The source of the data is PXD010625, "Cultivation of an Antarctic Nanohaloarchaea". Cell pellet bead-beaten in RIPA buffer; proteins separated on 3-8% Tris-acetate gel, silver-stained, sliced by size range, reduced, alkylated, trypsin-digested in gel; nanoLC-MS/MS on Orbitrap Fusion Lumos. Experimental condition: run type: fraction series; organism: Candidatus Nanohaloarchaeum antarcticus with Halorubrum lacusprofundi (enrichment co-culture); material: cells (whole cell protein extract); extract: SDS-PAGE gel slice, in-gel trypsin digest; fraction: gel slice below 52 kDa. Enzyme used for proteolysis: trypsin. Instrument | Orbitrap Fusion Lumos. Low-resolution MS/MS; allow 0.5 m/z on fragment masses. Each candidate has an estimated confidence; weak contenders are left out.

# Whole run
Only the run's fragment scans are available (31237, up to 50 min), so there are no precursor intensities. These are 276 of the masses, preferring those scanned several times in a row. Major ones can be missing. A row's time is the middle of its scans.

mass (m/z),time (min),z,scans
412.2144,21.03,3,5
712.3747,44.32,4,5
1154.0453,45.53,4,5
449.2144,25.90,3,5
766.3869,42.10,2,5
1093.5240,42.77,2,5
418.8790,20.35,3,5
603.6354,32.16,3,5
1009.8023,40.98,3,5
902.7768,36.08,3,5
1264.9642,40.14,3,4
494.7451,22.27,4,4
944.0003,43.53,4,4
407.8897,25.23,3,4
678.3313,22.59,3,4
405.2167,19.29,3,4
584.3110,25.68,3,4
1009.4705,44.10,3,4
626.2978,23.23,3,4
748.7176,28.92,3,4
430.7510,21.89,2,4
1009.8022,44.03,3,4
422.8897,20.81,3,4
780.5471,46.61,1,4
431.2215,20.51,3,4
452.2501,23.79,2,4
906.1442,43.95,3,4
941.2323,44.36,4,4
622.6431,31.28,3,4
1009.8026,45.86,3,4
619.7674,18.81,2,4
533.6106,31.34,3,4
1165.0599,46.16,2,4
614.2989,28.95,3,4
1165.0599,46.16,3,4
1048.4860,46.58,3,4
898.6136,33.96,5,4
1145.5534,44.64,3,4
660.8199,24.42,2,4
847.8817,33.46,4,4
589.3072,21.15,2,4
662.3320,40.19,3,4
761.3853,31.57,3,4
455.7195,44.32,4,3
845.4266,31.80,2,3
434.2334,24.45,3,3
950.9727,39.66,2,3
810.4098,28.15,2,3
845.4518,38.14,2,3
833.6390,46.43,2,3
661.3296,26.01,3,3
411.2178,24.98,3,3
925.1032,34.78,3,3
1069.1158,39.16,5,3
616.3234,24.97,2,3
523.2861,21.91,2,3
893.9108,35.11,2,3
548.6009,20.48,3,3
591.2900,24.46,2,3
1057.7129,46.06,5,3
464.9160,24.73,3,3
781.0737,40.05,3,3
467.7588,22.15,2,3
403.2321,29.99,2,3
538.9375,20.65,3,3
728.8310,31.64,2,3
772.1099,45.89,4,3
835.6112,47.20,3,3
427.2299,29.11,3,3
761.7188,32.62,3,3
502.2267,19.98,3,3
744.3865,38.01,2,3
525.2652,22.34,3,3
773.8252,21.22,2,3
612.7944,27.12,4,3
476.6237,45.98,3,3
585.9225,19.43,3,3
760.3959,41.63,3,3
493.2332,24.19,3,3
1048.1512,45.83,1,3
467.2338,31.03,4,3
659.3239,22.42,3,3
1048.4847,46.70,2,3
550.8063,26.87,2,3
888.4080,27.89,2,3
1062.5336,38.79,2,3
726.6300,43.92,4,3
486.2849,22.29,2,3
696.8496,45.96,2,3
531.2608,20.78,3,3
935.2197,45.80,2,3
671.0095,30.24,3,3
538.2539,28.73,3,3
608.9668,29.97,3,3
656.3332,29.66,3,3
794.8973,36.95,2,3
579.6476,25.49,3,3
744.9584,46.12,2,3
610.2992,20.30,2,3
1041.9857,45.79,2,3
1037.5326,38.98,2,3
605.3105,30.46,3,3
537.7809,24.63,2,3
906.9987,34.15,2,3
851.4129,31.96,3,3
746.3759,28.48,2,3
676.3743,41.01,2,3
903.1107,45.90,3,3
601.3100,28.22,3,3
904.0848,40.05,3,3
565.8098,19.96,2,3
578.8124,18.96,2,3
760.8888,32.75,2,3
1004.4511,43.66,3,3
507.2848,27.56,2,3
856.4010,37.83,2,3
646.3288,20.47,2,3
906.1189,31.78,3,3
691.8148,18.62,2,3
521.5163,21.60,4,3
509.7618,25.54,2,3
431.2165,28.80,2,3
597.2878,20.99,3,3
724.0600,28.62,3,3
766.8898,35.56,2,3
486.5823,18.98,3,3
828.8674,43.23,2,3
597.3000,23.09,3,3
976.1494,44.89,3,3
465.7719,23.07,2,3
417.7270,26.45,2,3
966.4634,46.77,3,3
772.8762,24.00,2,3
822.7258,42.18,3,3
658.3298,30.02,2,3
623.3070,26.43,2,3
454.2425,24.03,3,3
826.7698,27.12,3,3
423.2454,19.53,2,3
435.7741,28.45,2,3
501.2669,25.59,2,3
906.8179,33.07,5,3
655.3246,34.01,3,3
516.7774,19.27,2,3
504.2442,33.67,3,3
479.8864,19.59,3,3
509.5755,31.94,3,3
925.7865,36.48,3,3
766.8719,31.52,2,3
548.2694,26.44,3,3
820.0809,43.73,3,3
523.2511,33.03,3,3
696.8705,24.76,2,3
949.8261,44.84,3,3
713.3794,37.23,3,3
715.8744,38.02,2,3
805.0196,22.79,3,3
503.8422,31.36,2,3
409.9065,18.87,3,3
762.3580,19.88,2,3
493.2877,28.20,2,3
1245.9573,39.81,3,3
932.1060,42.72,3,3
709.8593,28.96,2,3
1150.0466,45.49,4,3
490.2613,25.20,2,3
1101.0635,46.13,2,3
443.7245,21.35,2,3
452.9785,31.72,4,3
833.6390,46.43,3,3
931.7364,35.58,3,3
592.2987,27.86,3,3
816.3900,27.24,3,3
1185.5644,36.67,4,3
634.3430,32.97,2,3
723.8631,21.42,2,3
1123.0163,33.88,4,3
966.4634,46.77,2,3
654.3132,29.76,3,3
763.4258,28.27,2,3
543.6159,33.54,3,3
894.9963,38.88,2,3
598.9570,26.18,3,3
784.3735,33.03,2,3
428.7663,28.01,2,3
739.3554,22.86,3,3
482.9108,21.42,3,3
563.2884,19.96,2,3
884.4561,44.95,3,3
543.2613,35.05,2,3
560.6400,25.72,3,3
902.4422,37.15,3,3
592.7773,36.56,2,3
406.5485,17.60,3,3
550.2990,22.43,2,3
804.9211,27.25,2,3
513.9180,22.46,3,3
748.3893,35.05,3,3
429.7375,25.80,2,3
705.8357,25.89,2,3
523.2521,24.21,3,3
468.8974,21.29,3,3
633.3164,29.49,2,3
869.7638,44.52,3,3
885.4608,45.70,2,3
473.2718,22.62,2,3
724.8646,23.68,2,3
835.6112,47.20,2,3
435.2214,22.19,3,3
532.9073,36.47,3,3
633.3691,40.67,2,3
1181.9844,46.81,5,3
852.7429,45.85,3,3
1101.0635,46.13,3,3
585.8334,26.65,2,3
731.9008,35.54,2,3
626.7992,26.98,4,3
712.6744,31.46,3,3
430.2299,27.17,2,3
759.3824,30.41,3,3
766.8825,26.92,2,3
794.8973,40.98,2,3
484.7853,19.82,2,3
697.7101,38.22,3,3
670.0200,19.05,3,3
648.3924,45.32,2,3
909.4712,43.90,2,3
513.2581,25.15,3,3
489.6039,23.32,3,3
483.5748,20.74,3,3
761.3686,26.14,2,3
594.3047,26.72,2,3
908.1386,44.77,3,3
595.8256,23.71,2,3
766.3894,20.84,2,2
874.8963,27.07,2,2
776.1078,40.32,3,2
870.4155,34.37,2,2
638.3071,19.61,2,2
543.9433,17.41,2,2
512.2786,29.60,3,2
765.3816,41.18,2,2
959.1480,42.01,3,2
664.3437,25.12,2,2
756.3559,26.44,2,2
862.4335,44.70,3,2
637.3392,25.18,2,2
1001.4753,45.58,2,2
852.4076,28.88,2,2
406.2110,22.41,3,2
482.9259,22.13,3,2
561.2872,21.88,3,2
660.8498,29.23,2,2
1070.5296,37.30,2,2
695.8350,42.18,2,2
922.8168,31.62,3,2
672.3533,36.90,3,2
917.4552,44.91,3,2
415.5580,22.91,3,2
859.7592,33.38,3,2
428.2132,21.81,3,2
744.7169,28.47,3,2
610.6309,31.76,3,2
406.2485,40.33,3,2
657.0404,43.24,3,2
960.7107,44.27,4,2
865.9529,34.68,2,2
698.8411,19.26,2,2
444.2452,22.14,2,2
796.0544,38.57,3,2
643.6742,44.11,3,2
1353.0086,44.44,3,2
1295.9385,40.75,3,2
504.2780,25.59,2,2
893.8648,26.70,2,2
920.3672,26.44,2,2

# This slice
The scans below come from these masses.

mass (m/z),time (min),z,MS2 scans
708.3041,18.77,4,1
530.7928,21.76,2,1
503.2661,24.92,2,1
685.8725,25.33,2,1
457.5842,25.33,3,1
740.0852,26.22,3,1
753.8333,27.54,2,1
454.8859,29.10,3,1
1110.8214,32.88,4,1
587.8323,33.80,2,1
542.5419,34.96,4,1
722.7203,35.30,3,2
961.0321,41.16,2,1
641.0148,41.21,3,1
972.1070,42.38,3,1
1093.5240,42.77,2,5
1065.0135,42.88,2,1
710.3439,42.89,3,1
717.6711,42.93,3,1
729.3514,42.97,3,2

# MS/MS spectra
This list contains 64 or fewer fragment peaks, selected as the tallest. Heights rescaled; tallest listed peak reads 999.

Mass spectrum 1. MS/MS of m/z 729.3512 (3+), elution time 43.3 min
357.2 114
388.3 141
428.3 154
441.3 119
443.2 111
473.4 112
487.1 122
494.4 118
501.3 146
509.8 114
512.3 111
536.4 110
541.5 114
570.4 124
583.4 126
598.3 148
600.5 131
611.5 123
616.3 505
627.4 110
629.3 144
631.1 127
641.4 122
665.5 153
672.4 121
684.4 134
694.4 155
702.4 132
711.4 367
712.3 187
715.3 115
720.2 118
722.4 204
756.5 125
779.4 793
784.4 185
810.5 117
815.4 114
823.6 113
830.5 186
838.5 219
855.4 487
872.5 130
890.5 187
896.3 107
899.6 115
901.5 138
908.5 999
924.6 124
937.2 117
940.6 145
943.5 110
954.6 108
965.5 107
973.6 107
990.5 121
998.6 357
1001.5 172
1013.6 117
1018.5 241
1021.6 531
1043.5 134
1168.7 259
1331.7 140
Proposed peptides: {"[Carbamidomethyl]-SGADIDPAAYFIEGGELFTR": "60%", "SGAD[Carbamidomethyl]IDPAAYFIEGGELFTR": "10%"}
The fragments leave the site open.
Fragment matches (first sequence): 908.5 = y8, 779.4 = y7, 1021.6 = y9, 616.3 = b6, 855.4 = b9, 1168.7 = y10, 1018.5 = b10, 722.4 = y6, 784.4 = b8, 665.5 = y5, 598.3 = b6-H2O, 501.3 = b5, 388.3 = b4, 1331.7 = y11, 583.4 = b11(2+), 509.8 = b10(2+), 536.4 = y4

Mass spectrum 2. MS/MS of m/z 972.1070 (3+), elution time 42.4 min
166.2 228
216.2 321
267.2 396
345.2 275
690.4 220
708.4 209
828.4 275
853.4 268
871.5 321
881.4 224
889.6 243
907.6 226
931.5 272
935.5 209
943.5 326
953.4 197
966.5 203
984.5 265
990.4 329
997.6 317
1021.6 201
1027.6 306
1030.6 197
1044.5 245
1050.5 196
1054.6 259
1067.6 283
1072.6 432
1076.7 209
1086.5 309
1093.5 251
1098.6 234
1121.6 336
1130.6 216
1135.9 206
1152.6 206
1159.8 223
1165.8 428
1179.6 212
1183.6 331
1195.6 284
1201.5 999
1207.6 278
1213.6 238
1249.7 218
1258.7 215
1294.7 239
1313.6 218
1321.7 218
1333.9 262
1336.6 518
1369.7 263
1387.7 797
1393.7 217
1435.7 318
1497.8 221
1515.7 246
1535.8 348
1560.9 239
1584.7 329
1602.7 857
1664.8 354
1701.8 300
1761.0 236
Proposed peptides: {"SQEFSEYLTQVSQWEEDRYLETF": "99%"}
Fragment matches: 1201.5 = y9, 1602.7 = y12, 1387.7 = y10, 1072.6 = y8, 267.2 = y2, 1183.6 = y9-H2O, 943.5 = y7, 216.2 = b2, 871.5 = b7, 1701.8 = y13, 1195.6 = b10-H2O, 1067.6 = b9-H2O, 345.2 = b3, 828.4 = y6, 853.4 = b7-H2O, 984.5 = b8, 1369.7 = y10-H2O, 1054.6 = y8-H2O, 1515.7 = y11, 1294.7 = b11-H2O, 1213.6 = b10, 166.2 = y1, 1159.8 = y18-H2O(2+), 1497.8 = y11-H2O, 690.4 = b6-H2O, 708.4 = b6

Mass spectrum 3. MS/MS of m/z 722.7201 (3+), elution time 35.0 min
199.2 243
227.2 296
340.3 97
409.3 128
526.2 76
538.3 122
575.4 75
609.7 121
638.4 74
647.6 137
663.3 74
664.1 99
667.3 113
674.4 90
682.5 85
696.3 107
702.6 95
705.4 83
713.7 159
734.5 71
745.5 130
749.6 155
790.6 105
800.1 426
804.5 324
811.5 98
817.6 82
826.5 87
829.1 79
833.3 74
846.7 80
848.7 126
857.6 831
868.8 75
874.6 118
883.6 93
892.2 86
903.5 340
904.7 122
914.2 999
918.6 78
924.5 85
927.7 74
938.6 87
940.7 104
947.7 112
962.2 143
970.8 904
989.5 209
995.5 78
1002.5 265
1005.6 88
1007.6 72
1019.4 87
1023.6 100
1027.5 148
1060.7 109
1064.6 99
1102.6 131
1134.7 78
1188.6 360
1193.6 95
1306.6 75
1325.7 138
Proposed peptides: {"LLILDTATHWVVHEEPHR": "99%"}
Fragment matches: 914.2 = y15(2+), 970.8 = y16(2+), 857.6 = y14(2+), 800.1 = y13(2+), 1188.6 = y9, 903.5 = y7, 804.5 = y6, 227.2 = b2, 1002.5 = y8, 199.2 = a2, 749.6 = y12(2+), 1325.7 = y10, 647.6 = y16(3+), 409.3 = y3, 538.3 = y4, 904.7 = y7 M+1, 667.3 = y5, 340.3 = b3, 663.3 = y10(2+)

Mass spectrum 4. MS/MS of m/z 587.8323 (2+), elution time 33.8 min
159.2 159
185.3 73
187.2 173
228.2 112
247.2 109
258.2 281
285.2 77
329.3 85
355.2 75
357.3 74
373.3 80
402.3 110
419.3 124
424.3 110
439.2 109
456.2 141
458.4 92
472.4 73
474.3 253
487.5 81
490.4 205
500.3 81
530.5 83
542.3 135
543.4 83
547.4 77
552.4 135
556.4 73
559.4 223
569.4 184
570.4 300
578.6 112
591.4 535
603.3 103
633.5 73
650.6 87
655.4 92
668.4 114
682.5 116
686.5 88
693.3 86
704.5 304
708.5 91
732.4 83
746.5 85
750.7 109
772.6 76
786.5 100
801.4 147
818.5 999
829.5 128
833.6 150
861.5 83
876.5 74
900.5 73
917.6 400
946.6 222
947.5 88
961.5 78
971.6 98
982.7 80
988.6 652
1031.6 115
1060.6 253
Proposed peptides: {"SVAVNLTAPFR": "99%"}
Fragment matches: 818.5 = y7, 988.6 = y9, 591.4 = y5, 917.6 = y8, 704.5 = y6, 258.2 = b3, 490.4 = y4, 187.2 = b2, 159.2 = a2, 419.3 = y3, 668.4 = b7-NH3, 402.3 = y3-NH3, 971.6 = y9-NH3, 686.5 = y6-H2O, 329.3 = a4, 982.7 = b10-H2O, 357.3 = b4, 472.4 = y4-H2O, 556.4 = a6, 900.5 = y8-NH3

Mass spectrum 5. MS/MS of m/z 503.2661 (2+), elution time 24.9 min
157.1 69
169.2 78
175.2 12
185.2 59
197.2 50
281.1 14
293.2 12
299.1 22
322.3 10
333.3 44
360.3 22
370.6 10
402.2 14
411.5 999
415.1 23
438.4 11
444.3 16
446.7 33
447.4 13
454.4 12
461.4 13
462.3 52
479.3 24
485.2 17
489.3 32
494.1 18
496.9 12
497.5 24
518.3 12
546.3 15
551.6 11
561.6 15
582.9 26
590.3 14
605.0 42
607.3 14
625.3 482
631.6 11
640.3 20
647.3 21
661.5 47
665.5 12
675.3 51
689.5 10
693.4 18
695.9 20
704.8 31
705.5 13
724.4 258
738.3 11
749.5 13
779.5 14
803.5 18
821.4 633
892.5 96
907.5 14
Proposed peptides: {"IAPVYEGEK": "95%"}
Fragment matches: 411.5 = y7(2+), 821.4 = y7, 625.3 = y5, 724.4 = y6, 892.5 = y8, 157.1 = a2, 185.2 = b2, 462.3 = y4, 333.3 = y3

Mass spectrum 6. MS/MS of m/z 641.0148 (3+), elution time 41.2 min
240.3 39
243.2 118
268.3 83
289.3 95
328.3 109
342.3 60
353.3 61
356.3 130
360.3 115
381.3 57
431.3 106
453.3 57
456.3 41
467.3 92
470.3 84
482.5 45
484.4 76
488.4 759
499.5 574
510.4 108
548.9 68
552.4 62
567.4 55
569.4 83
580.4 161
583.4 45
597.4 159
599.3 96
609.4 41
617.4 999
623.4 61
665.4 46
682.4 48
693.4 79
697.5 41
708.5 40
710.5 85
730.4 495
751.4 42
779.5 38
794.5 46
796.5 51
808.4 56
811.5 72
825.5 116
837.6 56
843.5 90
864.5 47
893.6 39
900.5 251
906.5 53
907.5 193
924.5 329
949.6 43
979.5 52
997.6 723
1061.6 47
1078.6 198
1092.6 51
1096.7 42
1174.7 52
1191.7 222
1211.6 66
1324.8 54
Proposed peptides: {"GANIQILDVPGLIEGAAGGR": "90%"}
Fragment matches: 617.4 = y7, 488.4 = y6, 997.6 = y11, 499.5 = y11(2+), 730.4 = y8, 924.5 = b9, 900.5 = y10, 1191.7 = b12, 1078.6 = b11, 907.5 = b9-NH3, 580.4 = b6-NH3, 597.4 = b6, 356.3 = b4, 243.2 = b3, 825.5 = b8, 360.3 = y4, 328.3 = a4, 431.3 = y5, 599.3 = y7-H2O, 289.3 = y3, 467.3 = b5-NH3, 843.5 = y9, 710.5 = b7, 470.3 = y6-H2O, 569.4 = a6, 693.4 = b7-NH3, 484.4 = b5, 548.9 = y12(2+), 1211.6 = y13, 342.3 = y4-H2O, 1324.8 = y14, 906.5 = b9-H2O, 1174.7 = b12-NH3, 1061.6 = b11-NH3, 1096.7 = y12, 456.3 = a5, 708.5 = b14-H2O(2+)

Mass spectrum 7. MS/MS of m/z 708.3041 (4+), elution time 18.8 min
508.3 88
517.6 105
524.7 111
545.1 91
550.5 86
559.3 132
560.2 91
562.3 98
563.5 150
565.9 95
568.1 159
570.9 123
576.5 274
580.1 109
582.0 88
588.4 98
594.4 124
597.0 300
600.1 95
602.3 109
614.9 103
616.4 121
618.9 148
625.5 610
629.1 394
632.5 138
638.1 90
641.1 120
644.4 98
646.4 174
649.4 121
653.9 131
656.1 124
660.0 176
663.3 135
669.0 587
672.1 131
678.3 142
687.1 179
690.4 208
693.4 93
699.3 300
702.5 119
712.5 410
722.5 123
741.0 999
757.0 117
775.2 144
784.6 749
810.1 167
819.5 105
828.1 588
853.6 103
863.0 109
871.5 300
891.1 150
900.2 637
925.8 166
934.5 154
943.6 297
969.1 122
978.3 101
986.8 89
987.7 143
Proposed peptides: {"YSTSSSSGTSSGSSSGSSGGSSGSSGGSTRPR": "90%"}
Fragment matches: 741.0 = y17(2+), 784.6 = y18(2+), 900.2 = y21(2+), 625.5 = y14(2+), 828.1 = y19(2+), 669.0 = y15(2+), 712.5 = y16(2+), 597.0 = y13(2+), 871.5 = y20(2+), 943.6 = y22(2+), 616.4 = y5

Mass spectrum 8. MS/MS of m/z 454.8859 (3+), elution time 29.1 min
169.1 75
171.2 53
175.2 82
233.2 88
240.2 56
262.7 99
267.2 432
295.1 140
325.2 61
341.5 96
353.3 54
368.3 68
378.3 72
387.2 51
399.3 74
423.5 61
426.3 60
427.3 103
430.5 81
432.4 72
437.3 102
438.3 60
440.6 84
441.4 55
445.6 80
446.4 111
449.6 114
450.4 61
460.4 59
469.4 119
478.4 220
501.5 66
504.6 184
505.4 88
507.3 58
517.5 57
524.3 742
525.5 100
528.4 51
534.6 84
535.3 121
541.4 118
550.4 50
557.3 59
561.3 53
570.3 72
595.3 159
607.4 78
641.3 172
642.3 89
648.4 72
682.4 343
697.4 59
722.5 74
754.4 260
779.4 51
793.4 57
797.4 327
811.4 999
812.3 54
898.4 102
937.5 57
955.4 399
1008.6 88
Proposed peptides: {"FFLGTDSAPHDR": "99%"}
Fragment matches: 524.3 = y4, 267.2 = a2, 955.4 = y9, 682.4 = y6, 797.4 = y7, 478.4 = y9(2+), 595.3 = y5, 295.1 = b2, 427.3 = y3, 898.4 = y8, 437.3 = a4, 525.5 = y4 M+1, 262.7 = y4(2+), 341.5 = b6(2+) or y6(2+), 233.2 = b4(2+), 534.6 = y10(2+), 175.2 = y1, 399.3 = y7(2+), 507.3 = y4-NH3, 937.5 = y9-H2O, 779.4 = y7-H2O

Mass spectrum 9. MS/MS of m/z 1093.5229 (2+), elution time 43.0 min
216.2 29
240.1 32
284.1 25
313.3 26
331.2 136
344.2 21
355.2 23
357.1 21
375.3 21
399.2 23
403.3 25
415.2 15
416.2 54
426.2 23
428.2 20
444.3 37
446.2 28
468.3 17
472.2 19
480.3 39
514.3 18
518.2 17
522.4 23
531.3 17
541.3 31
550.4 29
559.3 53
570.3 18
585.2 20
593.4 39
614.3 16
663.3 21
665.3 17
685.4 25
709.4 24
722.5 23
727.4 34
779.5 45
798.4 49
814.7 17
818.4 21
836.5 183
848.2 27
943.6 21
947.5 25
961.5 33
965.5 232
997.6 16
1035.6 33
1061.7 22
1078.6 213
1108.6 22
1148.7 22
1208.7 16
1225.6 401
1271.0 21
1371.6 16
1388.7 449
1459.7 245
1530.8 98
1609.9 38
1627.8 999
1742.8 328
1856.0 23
Proposed peptides: not identified

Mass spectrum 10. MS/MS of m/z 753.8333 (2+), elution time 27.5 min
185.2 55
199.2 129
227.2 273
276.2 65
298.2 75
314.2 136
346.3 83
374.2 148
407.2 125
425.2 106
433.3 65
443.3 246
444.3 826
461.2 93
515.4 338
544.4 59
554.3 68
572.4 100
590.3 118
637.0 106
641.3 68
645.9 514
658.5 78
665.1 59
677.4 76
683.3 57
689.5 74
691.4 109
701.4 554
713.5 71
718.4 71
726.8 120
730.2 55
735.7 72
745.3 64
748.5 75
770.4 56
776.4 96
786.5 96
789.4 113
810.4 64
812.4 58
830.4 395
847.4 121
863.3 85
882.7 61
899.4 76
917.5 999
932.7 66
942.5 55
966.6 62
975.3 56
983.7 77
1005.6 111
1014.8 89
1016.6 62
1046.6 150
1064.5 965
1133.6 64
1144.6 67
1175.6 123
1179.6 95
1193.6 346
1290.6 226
Proposed peptides: {"[Acetyl]-SSPEFSEGEAPAEK": "99%"}
Fragment matches: 917.5 = y9, 1064.5 = y10, 444.3 = y4, 701.4 = y7, 645.9 = y12(2+), 830.4 = y8, 1193.6 = y11, 515.4 = y5, 443.3 = b4, 1290.6 = y12, 1046.6 = y10-H2O, 314.2 = b3, 199.2 = b2-H2O, 1175.6 = y11-H2O, 590.3 = b5, 425.2 = b4-H2O, 637.0 = y12-H2O(2+), 572.4 = b5-H2O, 863.3 = b8, 677.4 = b6, 899.4 = y9-H2O, 689.5 = y13(2+), 276.2 = y2, 812.4 = y8-H2O, 683.3 = y7-H2O

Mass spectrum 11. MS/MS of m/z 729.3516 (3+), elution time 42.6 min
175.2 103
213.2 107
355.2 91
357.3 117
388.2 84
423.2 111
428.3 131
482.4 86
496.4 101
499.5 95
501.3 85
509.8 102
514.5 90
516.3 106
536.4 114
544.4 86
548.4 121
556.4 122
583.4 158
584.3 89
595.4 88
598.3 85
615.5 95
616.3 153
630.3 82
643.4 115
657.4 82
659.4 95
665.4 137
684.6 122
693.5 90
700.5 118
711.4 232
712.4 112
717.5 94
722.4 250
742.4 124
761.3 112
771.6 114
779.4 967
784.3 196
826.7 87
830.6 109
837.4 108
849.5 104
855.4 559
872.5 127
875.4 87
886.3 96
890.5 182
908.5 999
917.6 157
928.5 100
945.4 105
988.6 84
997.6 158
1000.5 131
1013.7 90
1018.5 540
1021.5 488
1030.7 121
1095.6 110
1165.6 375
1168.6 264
Proposed peptides: {"SGAD[Carbamidomethyl]IDPAAYFIEGGELFTR": "60%", "[Carbamidomethyl]-SGADIDPAAYFIEGGELFTR": "5%"}
The fragments leave the site open.
Fragment matches (first sequence): 908.5 = y8, 779.4 = y7, 855.4 = b9, 1018.5 = b10, 1021.5 = y9, 1165.6 = b11, 1168.6 = y10, 722.4 = y6, 784.3 = b8, 890.5 = y8-H2O, 583.4 = b11(2+), 997.6 = b19-H2O(2+), 616.3 = b6, 665.4 = y5, 1000.5 = b10-H2O, 536.4 = y4, 761.3 = b15(2+) or y7-H2O, 423.2 = y3, 837.4 = b9-H2O, 175.2 = y1, 509.8 = b10(2+), 598.3 = b6-H2O, 501.3 = b5, 388.2 = b4

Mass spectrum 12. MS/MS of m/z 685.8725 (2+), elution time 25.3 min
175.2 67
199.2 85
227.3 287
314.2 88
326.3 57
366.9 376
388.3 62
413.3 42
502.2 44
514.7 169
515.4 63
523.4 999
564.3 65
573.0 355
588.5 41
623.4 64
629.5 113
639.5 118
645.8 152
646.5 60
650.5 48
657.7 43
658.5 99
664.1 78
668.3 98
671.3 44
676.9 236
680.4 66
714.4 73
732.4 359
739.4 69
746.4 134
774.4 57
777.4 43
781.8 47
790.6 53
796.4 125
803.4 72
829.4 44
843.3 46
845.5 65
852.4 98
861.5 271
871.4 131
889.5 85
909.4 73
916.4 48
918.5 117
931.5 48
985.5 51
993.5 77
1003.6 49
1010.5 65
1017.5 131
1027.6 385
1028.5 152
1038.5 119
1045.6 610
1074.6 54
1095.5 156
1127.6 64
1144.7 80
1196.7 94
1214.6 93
Proposed peptides: {"ILVPTDGSAEGRR": "99%"}
Fragment matches: 523.4 = y10(2+), 1045.6 = y10, 1027.6 = y10-H2O, 366.9 = y7(2+), 732.4 = y7, 573.0 = y11(2+), 227.3 = b2, 676.9 = precursor-H2O(2+), 639.5 = b6, 629.5 = y12(2+), 1196.7 = b12, 314.2 = y2-NH3, 199.2 = a2, 1144.7 = y11, 714.4 = y7-H2O, 175.2 = y1, 1127.6 = y11-NH3, 388.3 = y3, 326.3 = b3, 931.5 = y9-NH3, 829.4 = y8-H2O

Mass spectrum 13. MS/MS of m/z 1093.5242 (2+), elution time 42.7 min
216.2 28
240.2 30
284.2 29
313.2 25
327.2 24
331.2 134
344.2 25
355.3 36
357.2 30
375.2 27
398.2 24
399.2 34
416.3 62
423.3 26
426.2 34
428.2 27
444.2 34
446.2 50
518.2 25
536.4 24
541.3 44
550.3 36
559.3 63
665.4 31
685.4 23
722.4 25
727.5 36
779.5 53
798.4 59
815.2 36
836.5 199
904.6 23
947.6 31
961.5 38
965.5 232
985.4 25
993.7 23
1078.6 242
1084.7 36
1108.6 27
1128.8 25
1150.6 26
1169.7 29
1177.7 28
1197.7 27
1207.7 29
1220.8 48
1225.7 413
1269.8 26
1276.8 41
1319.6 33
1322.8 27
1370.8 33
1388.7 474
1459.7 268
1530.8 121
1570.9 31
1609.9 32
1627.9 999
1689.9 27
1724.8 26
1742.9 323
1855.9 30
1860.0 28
Proposed peptides: {"SGADIDPAAYFIEGGE[Carbamidomethyl]LFTR": "50%", "SGADIDPAAYFIE[Carbamidomethyl]GGELFTR": "20%"}
The fragments leave the site open.
Fragment matches (first sequence): 1627.9 = y14, 1388.7 = y11, 1225.7 = y10, 1742.9 = y15, 1459.7 = y12, 1078.6 = y9, 965.5 = y8, 836.5 = y7, 331.2 = b4, 1530.8 = y13, 559.3 = b6, 416.3 = a5, 798.4 = b9, 779.5 = y6, 541.3 = b6-H2O, 961.5 = b10, 727.5 = b8, 1084.7 = precursor-H2O(2+), 444.2 = b5, 426.2 = b5-H2O, 1370.8 = y11-H2O, 1609.9 = y14-H2O, 947.6 = y8-H2O, 1855.9 = y16, 1207.7 = y10-H2O, 216.2 = b3, 1108.6 = b11, 1724.8 = y15-H2O, 423.3 = y3, 722.4 = y5, 313.2 = b4-H2O, 536.4 = y4

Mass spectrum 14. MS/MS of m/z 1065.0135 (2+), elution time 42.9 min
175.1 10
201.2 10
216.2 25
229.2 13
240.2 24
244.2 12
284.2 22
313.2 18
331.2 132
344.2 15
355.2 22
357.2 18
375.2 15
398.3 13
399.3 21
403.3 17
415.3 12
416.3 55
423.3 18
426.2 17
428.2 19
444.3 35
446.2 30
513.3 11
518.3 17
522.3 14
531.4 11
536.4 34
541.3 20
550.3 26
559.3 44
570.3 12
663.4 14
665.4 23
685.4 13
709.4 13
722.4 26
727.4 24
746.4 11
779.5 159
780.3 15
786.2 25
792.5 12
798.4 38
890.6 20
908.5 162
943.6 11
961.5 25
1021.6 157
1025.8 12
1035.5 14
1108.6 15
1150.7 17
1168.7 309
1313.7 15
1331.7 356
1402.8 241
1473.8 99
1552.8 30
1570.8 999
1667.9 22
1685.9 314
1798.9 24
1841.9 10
Proposed peptides: {"SGADIDPAAYFIEGGELFTR": "99%"}
Fragment matches: 1570.8 = y14, 1331.7 = y11, 1685.9 = y15, 1168.7 = y10, 1402.8 = y12, 908.5 = y8, 779.5 = y7, 1021.6 = y9, 331.2 = b4, 1473.8 = y13, 416.3 = a5, 559.3 = b6, 798.4 = b9, 444.3 = b5, 536.4 = y4, 1552.8 = y14-H2O, 722.4 = y6, 961.5 = b10, 216.2 = b3, 786.2 = y14(2+), 727.4 = b8, 1798.9 = y16, 665.4 = y5, 1667.9 = y15-H2O, 541.3 = b6-H2O, 423.3 = y3, 313.2 = b4-H2O, 1150.7 = y10-H2O, 426.2 = b5-H2O, 1108.6 = b11, 1313.7 = y11-H2O, 709.4 = b8-H2O, 175.1 = y1

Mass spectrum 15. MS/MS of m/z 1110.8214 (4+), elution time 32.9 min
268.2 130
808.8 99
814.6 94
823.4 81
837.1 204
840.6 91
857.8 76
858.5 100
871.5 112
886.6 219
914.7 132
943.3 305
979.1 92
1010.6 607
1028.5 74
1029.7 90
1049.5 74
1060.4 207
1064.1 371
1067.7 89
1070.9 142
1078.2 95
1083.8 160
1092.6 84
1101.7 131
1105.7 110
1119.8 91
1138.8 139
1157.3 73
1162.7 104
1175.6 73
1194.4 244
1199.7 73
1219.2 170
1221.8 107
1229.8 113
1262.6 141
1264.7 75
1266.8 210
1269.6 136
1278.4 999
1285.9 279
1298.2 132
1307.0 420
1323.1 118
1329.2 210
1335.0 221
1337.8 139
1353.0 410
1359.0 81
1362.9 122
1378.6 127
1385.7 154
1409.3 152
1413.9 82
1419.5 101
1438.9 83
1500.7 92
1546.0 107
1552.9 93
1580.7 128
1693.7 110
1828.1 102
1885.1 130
Proposed peptides: unassigned

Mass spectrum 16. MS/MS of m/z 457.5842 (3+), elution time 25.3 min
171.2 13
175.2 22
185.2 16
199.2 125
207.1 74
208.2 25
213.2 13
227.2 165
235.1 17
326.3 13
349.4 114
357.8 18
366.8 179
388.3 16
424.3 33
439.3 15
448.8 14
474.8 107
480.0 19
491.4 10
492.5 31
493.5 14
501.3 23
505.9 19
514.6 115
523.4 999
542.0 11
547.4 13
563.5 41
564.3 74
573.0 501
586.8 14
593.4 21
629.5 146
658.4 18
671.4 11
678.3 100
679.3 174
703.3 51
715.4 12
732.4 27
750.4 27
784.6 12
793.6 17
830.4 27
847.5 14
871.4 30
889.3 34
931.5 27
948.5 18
Same neutral mass as scan 12, at another charge and at about the same time. Shared peaks include that scan's b2, y1, y7, y7(2+), y10(2+), y11(2+) and y12(2+).
Proposed peptides: {"ILVPTDGSAEGRR": "99%"}
Fragment matches: 523.4 = y10(2+), 573.0 = y11(2+), 366.8 = y7(2+), 227.2 = b2, 629.5 = y12(2+), 199.2 = a2, 514.6 = y10-H2O(2+) or y10-NH3(2+), 474.8 = y9(2+), 678.3 = b7-H2O, 424.3 = y8(2+), 492.5 = b10(2+), 830.4 = y8-NH3, 732.4 = y7, 931.5 = y9-NH3, 175.2 = y1

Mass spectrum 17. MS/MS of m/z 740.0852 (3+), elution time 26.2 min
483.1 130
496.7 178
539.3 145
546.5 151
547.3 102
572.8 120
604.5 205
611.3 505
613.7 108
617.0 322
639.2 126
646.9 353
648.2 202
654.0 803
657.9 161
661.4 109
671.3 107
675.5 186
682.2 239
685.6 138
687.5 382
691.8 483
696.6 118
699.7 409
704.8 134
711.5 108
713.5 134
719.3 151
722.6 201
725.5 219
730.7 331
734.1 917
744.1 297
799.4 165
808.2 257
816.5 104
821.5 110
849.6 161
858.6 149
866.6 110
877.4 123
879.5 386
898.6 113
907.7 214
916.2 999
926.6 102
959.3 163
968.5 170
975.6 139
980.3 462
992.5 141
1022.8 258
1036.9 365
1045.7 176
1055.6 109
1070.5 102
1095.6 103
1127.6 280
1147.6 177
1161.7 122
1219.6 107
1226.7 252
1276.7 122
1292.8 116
Proposed peptides: {"LRRPGVTLVVGGSGHQTDQLK": "99%"}
Fragment matches: 916.2 = b18(2+), 734.1 = precursor-H2O(3+), 654.0 = b19(3+), 611.3 = b18(3+), 691.8 = b20(3+), 980.3 = b19(2+), 1036.9 = b20(2+), 646.9 = b13(2+), 744.1 = b15(2+), 1127.6 = y11, 808.2 = b16(2+), 1226.7 = y12, 604.5 = y5, 675.5 = b14(2+), 546.5 = b10(2+), 858.6 = b17(2+), 992.5 = b9, 1292.8 = b13, 661.4 = b6-H2O, 1070.5 = y10, 926.6 = y8

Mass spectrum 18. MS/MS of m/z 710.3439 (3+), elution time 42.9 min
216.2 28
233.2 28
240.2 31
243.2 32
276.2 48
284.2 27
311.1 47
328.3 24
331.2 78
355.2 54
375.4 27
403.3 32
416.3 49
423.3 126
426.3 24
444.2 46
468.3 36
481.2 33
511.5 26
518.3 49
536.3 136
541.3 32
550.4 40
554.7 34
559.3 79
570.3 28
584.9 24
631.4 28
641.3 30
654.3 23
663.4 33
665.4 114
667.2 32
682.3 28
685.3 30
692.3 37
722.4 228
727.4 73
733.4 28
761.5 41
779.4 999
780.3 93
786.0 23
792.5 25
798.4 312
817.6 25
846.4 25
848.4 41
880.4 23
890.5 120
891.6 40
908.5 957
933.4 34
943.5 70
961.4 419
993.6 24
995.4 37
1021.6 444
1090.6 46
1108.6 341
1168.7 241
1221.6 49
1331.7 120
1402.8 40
The same neutral mass as scan 14, in a different charge state and at about the same time. Shared peaks include scan 14's y6, y7, y8, y9, y10, y11, y12 and y14(2+).
Proposed peptides: {"SGADIDPAAYFIEGGELFTR": "99%"}
Fragment matches: 779.4 = y7, 908.5 = y8, 1021.6 = y9, 961.4 = b10, 1108.6 = b11, 798.4 = b9, 1168.7 = y10, 722.4 = y6, 536.3 = y4, 423.3 = y3, 890.5 = y8-H2O, 1331.7 = y11, 665.4 = y5, 780.3 = y7 M+1, 559.3 = b6, 331.2 = b4, 727.4 = b8, 518.3 = y4-H2O, 1221.6 = b12, 276.2 = y2, 444.2 = b5, 761.5 = y7-H2O, 1402.8 = y12, 891.6 = y8-H2O M+1, 541.3 = b6-H2O, 216.2 = b3, 584.9 = y10(2+), 426.3 = b5-H2O, 786.0 = y14(2+)

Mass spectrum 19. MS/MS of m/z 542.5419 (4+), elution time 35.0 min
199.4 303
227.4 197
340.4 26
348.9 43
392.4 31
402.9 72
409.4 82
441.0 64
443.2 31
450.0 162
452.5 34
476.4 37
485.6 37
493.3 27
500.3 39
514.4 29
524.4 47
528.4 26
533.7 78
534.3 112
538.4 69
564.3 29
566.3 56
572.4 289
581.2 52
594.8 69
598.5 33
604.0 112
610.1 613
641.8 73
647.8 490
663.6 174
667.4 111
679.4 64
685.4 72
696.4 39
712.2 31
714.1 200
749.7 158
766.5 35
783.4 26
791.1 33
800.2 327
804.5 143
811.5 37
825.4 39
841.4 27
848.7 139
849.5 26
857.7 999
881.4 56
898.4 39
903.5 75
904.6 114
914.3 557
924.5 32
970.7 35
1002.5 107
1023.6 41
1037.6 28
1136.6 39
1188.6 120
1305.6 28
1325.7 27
Proposed peptides: {"LLILDTATHWVVHEEPHR via the M+1 peak": "99%"}
Fragment matches: 857.7 = y14(2+), 610.1 = y15(3+), 914.3 = y15(2+), 800.2 = y13(2+), 199.4 = a2, 572.4 = y14(3+), 714.1 = y11(2+), 227.4 = b4(2+) or b2, 663.6 = y10(2+), 749.7 = y12(2+), 804.5 = y6, 848.7 = y14-H2O(2+), 1188.6 = y9, 604.0 = y15-H2O(3+) or y15-NH3(3+), 667.4 = y5, 1002.5 = y8, 409.4 = y3, 903.5 = y7, 402.9 = y6(2+), 538.4 = y4, 970.7 = y16(2+), 452.5 = y7(2+), 1325.7 = y10, 340.4 = b3

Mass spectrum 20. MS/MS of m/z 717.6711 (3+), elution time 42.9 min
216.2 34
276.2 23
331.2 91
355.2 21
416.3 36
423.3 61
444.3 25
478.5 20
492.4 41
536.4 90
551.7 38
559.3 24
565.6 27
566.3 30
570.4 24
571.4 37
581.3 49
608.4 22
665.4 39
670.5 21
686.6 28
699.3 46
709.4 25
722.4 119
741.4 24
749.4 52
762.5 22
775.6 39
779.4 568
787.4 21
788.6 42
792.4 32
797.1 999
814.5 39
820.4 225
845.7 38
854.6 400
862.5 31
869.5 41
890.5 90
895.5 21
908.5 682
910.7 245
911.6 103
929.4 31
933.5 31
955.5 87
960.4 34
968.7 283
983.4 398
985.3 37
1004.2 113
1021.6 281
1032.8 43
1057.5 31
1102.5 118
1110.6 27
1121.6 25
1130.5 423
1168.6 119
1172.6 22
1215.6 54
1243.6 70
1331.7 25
Relative to scan 14, this peptide measures about 21.98 Da heavier. Shared peaks include scan 14's y4, y5, y6, y7, y8, y9, y10 and y11. Moved by the same mass: that scan's b6 to 581.3, b8 to 749.4, b9 to 820.4, b10 to 983.4, b11 to 1130.5.
Proposed peptides: {"SGADIDPAAYFIEGGELFTR, carrying a sodium ion in place of a proton (+21.982 Da) at an undetermined site": "90%"}
Fragment matches: 908.5 = y8, 779.4 = y7, 1130.5 = b11, 854.6 = y15(2+), 983.4 = b10, 968.7 = y17(2+), 1021.6 = y9, 910.7 = y16(2+), 820.4 = b9, 1168.6 = y10, 722.4 = y6, 1102.5 = a11, 1004.2 = y18(2+), 331.2 = b4, 536.4 = y4, 890.5 = y8-H2O, 955.5 = a10, 1243.6 = b12, 423.3 = y3, 749.4 = b8, 581.3 = b6, 492.4 = b10(2+), 665.4 = y5, 216.2 = b3, 792.4 = a9, 929.4 = b18-H2O(2+), 1331.7 = y11, 444.3 = b5, 276.2 = y2, 762.5 = y7-NH3

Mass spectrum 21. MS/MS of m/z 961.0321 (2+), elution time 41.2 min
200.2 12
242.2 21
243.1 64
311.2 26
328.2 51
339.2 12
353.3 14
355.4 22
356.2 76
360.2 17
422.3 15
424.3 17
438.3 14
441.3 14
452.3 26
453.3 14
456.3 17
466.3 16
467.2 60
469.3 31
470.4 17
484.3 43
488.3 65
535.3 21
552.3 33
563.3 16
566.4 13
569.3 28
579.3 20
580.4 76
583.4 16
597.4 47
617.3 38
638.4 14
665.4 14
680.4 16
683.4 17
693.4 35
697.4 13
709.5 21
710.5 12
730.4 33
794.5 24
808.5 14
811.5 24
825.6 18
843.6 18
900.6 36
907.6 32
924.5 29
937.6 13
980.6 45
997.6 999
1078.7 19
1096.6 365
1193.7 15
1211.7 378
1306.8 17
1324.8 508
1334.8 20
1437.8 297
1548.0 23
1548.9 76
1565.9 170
The same neutral mass as scan 6, at another charge and at about the same time. The peaks in common include that scan's y6, y7, y8, y10, y11, y12, y13 and y14.
Proposed peptides: {"GANIQILDVPGLIEGAAGGR": "90%", "GANIQLLDVPGLIEGAAGGR": "10%"}
I/L variants: identical fragment masses.
Fragment matches (first sequence): 997.6 = y11, 1324.8 = y14, 1211.7 = y13, 1096.6 = y12, 1437.8 = y15, 1565.9 = y16, 1548.9 = y16-NH3, 580.4 = b6-NH3, 356.2 = b4, 488.3 = y6, 243.1 = b3, 467.2 = b5-NH3, 328.2 = a4, 597.4 = b6, 980.6 = y11-NH3, 484.3 = b5, 617.3 = y7, 900.6 = y10, 693.4 = b7-NH3, 730.4 = y8, 907.6 = b9-NH3, 924.5 = b9, 569.3 = a6, 1548.0 = y16-H2O, 579.3 = b6-H2O, 1306.8 = y14-H2O, 360.2 = y4, 466.3 = b5-H2O, 1193.7 = y13-H2O, 808.5 = b8-NH3, 339.2 = b4-NH3

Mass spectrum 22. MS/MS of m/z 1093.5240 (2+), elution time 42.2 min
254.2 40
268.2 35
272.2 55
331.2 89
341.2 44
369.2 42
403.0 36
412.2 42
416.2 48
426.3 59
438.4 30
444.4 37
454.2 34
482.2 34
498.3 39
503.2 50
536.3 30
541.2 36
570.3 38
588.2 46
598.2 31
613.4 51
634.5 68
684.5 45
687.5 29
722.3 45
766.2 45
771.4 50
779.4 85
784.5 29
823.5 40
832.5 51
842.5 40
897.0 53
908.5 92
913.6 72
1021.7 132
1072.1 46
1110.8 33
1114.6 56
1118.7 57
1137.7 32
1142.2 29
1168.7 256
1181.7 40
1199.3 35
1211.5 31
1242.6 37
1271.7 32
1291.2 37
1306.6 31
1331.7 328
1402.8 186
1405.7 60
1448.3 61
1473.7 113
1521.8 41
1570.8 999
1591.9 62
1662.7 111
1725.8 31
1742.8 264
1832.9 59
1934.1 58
Compared with scan 14, the neutral mass is about 57.02 Da heavier. Shared peaks include that scan's y6, y7, y8, y10, y11, y12, y13 and y14. Shifted by that mass: that scan's b8 to 784.5, y15 to 1742.8.
Proposed peptides: {"SGADID[Carbamidomethyl]PAAYFIEGGELFTR": "90%"}
Fragment matches: 1570.8 = y14, 1331.7 = y11, 1742.8 = y15, 1168.7 = y10, 1402.8 = y12, 1021.7 = y9 or y18(2+), 1473.7 = y13, 908.5 = y8, 331.2 = b4, 779.4 = y7, 426.3 = b5-H2O, 416.2 = a5, 722.3 = y6, 766.2 = b8-H2O, 1521.8 = b15, 1137.7 = a11, 598.2 = b6-H2O, 1725.8 = y15-NH3, 536.3 = y4, 784.5 = b8

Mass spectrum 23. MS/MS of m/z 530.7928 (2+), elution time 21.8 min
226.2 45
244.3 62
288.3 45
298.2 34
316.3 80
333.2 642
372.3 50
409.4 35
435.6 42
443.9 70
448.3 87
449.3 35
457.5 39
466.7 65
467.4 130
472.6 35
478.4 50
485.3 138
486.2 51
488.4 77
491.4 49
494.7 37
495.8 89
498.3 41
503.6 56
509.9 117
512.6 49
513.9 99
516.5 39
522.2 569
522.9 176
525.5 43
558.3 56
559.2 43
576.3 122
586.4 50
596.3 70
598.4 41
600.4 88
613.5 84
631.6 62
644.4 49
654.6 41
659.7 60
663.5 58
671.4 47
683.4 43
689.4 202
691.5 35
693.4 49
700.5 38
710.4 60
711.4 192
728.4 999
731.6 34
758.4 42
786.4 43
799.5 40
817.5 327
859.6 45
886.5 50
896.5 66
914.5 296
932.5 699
Proposed peptides: {"KDKIQDWK": "99%"}
Fragment matches: 728.4 = b6, 932.5 = y7, 333.2 = y2, 522.2 = precursor-H2O(2+), 817.5 = y6, 914.5 = b7, 689.4 = y5, 711.4 = b6-NH3, 485.3 = b4, 467.4 = b4-H2O, 576.3 = y4, 448.3 = y3, 613.5 = b5, 316.3 = y2-NH3, 596.3 = b5-NH3, 896.5 = b7-H2O, 244.3 = b2, 710.4 = b6-H2O, 558.3 = y4-H2O, 486.2 = b4 M+1, 372.3 = b3, 886.5 = a7, 671.4 = y5-H2O, 226.2 = b2-H2O, 799.5 = y6-H2O, 700.5 = a6, 449.3 = y3 M+1

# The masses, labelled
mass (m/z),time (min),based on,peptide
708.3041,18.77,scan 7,YSTSSSSGTSSGSSSGSSGGSSGSSGGSTRPR
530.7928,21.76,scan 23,KDKIQDWK
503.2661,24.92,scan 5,IAPVYEGEK
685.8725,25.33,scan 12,ILVPTDGSAEGRR
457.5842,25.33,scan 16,ILVPTDGSAEGRR
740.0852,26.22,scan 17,LRRPGVTLVVGGSGHQTDQLK
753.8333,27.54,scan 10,[Acetyl]-SSPEFSEGEAPAEK
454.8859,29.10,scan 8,FFLGTDSAPHDR
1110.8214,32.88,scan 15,unassigned
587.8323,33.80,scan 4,SVAVNLTAPFR
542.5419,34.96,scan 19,LLILDTATHWVVHEEPHR via the M+1 peak
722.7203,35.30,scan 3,LLILDTATHWVVHEEPHR
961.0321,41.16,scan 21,GANIQILDVPGLIEGAAGGR
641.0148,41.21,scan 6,GANIQILDVPGLIEGAAGGR
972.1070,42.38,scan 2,SQEFSEYLTQVSQWEEDRYLETF
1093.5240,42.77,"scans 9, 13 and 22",SGADID[Carbamidomethyl]PAAYFIEGGELFTR
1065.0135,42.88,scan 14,SGADIDPAAYFIEGGELFTR
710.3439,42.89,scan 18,SGADIDPAAYFIEGGELFTR
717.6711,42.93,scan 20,"SGADIDPAAYFIEGGELFTR, carrying a sodium ion in place of a proton (+21.982 Da) at an undetermined site"
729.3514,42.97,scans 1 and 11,[Carbamidomethyl]-SGADIDPAAYFIEGGELFTR (uncertain)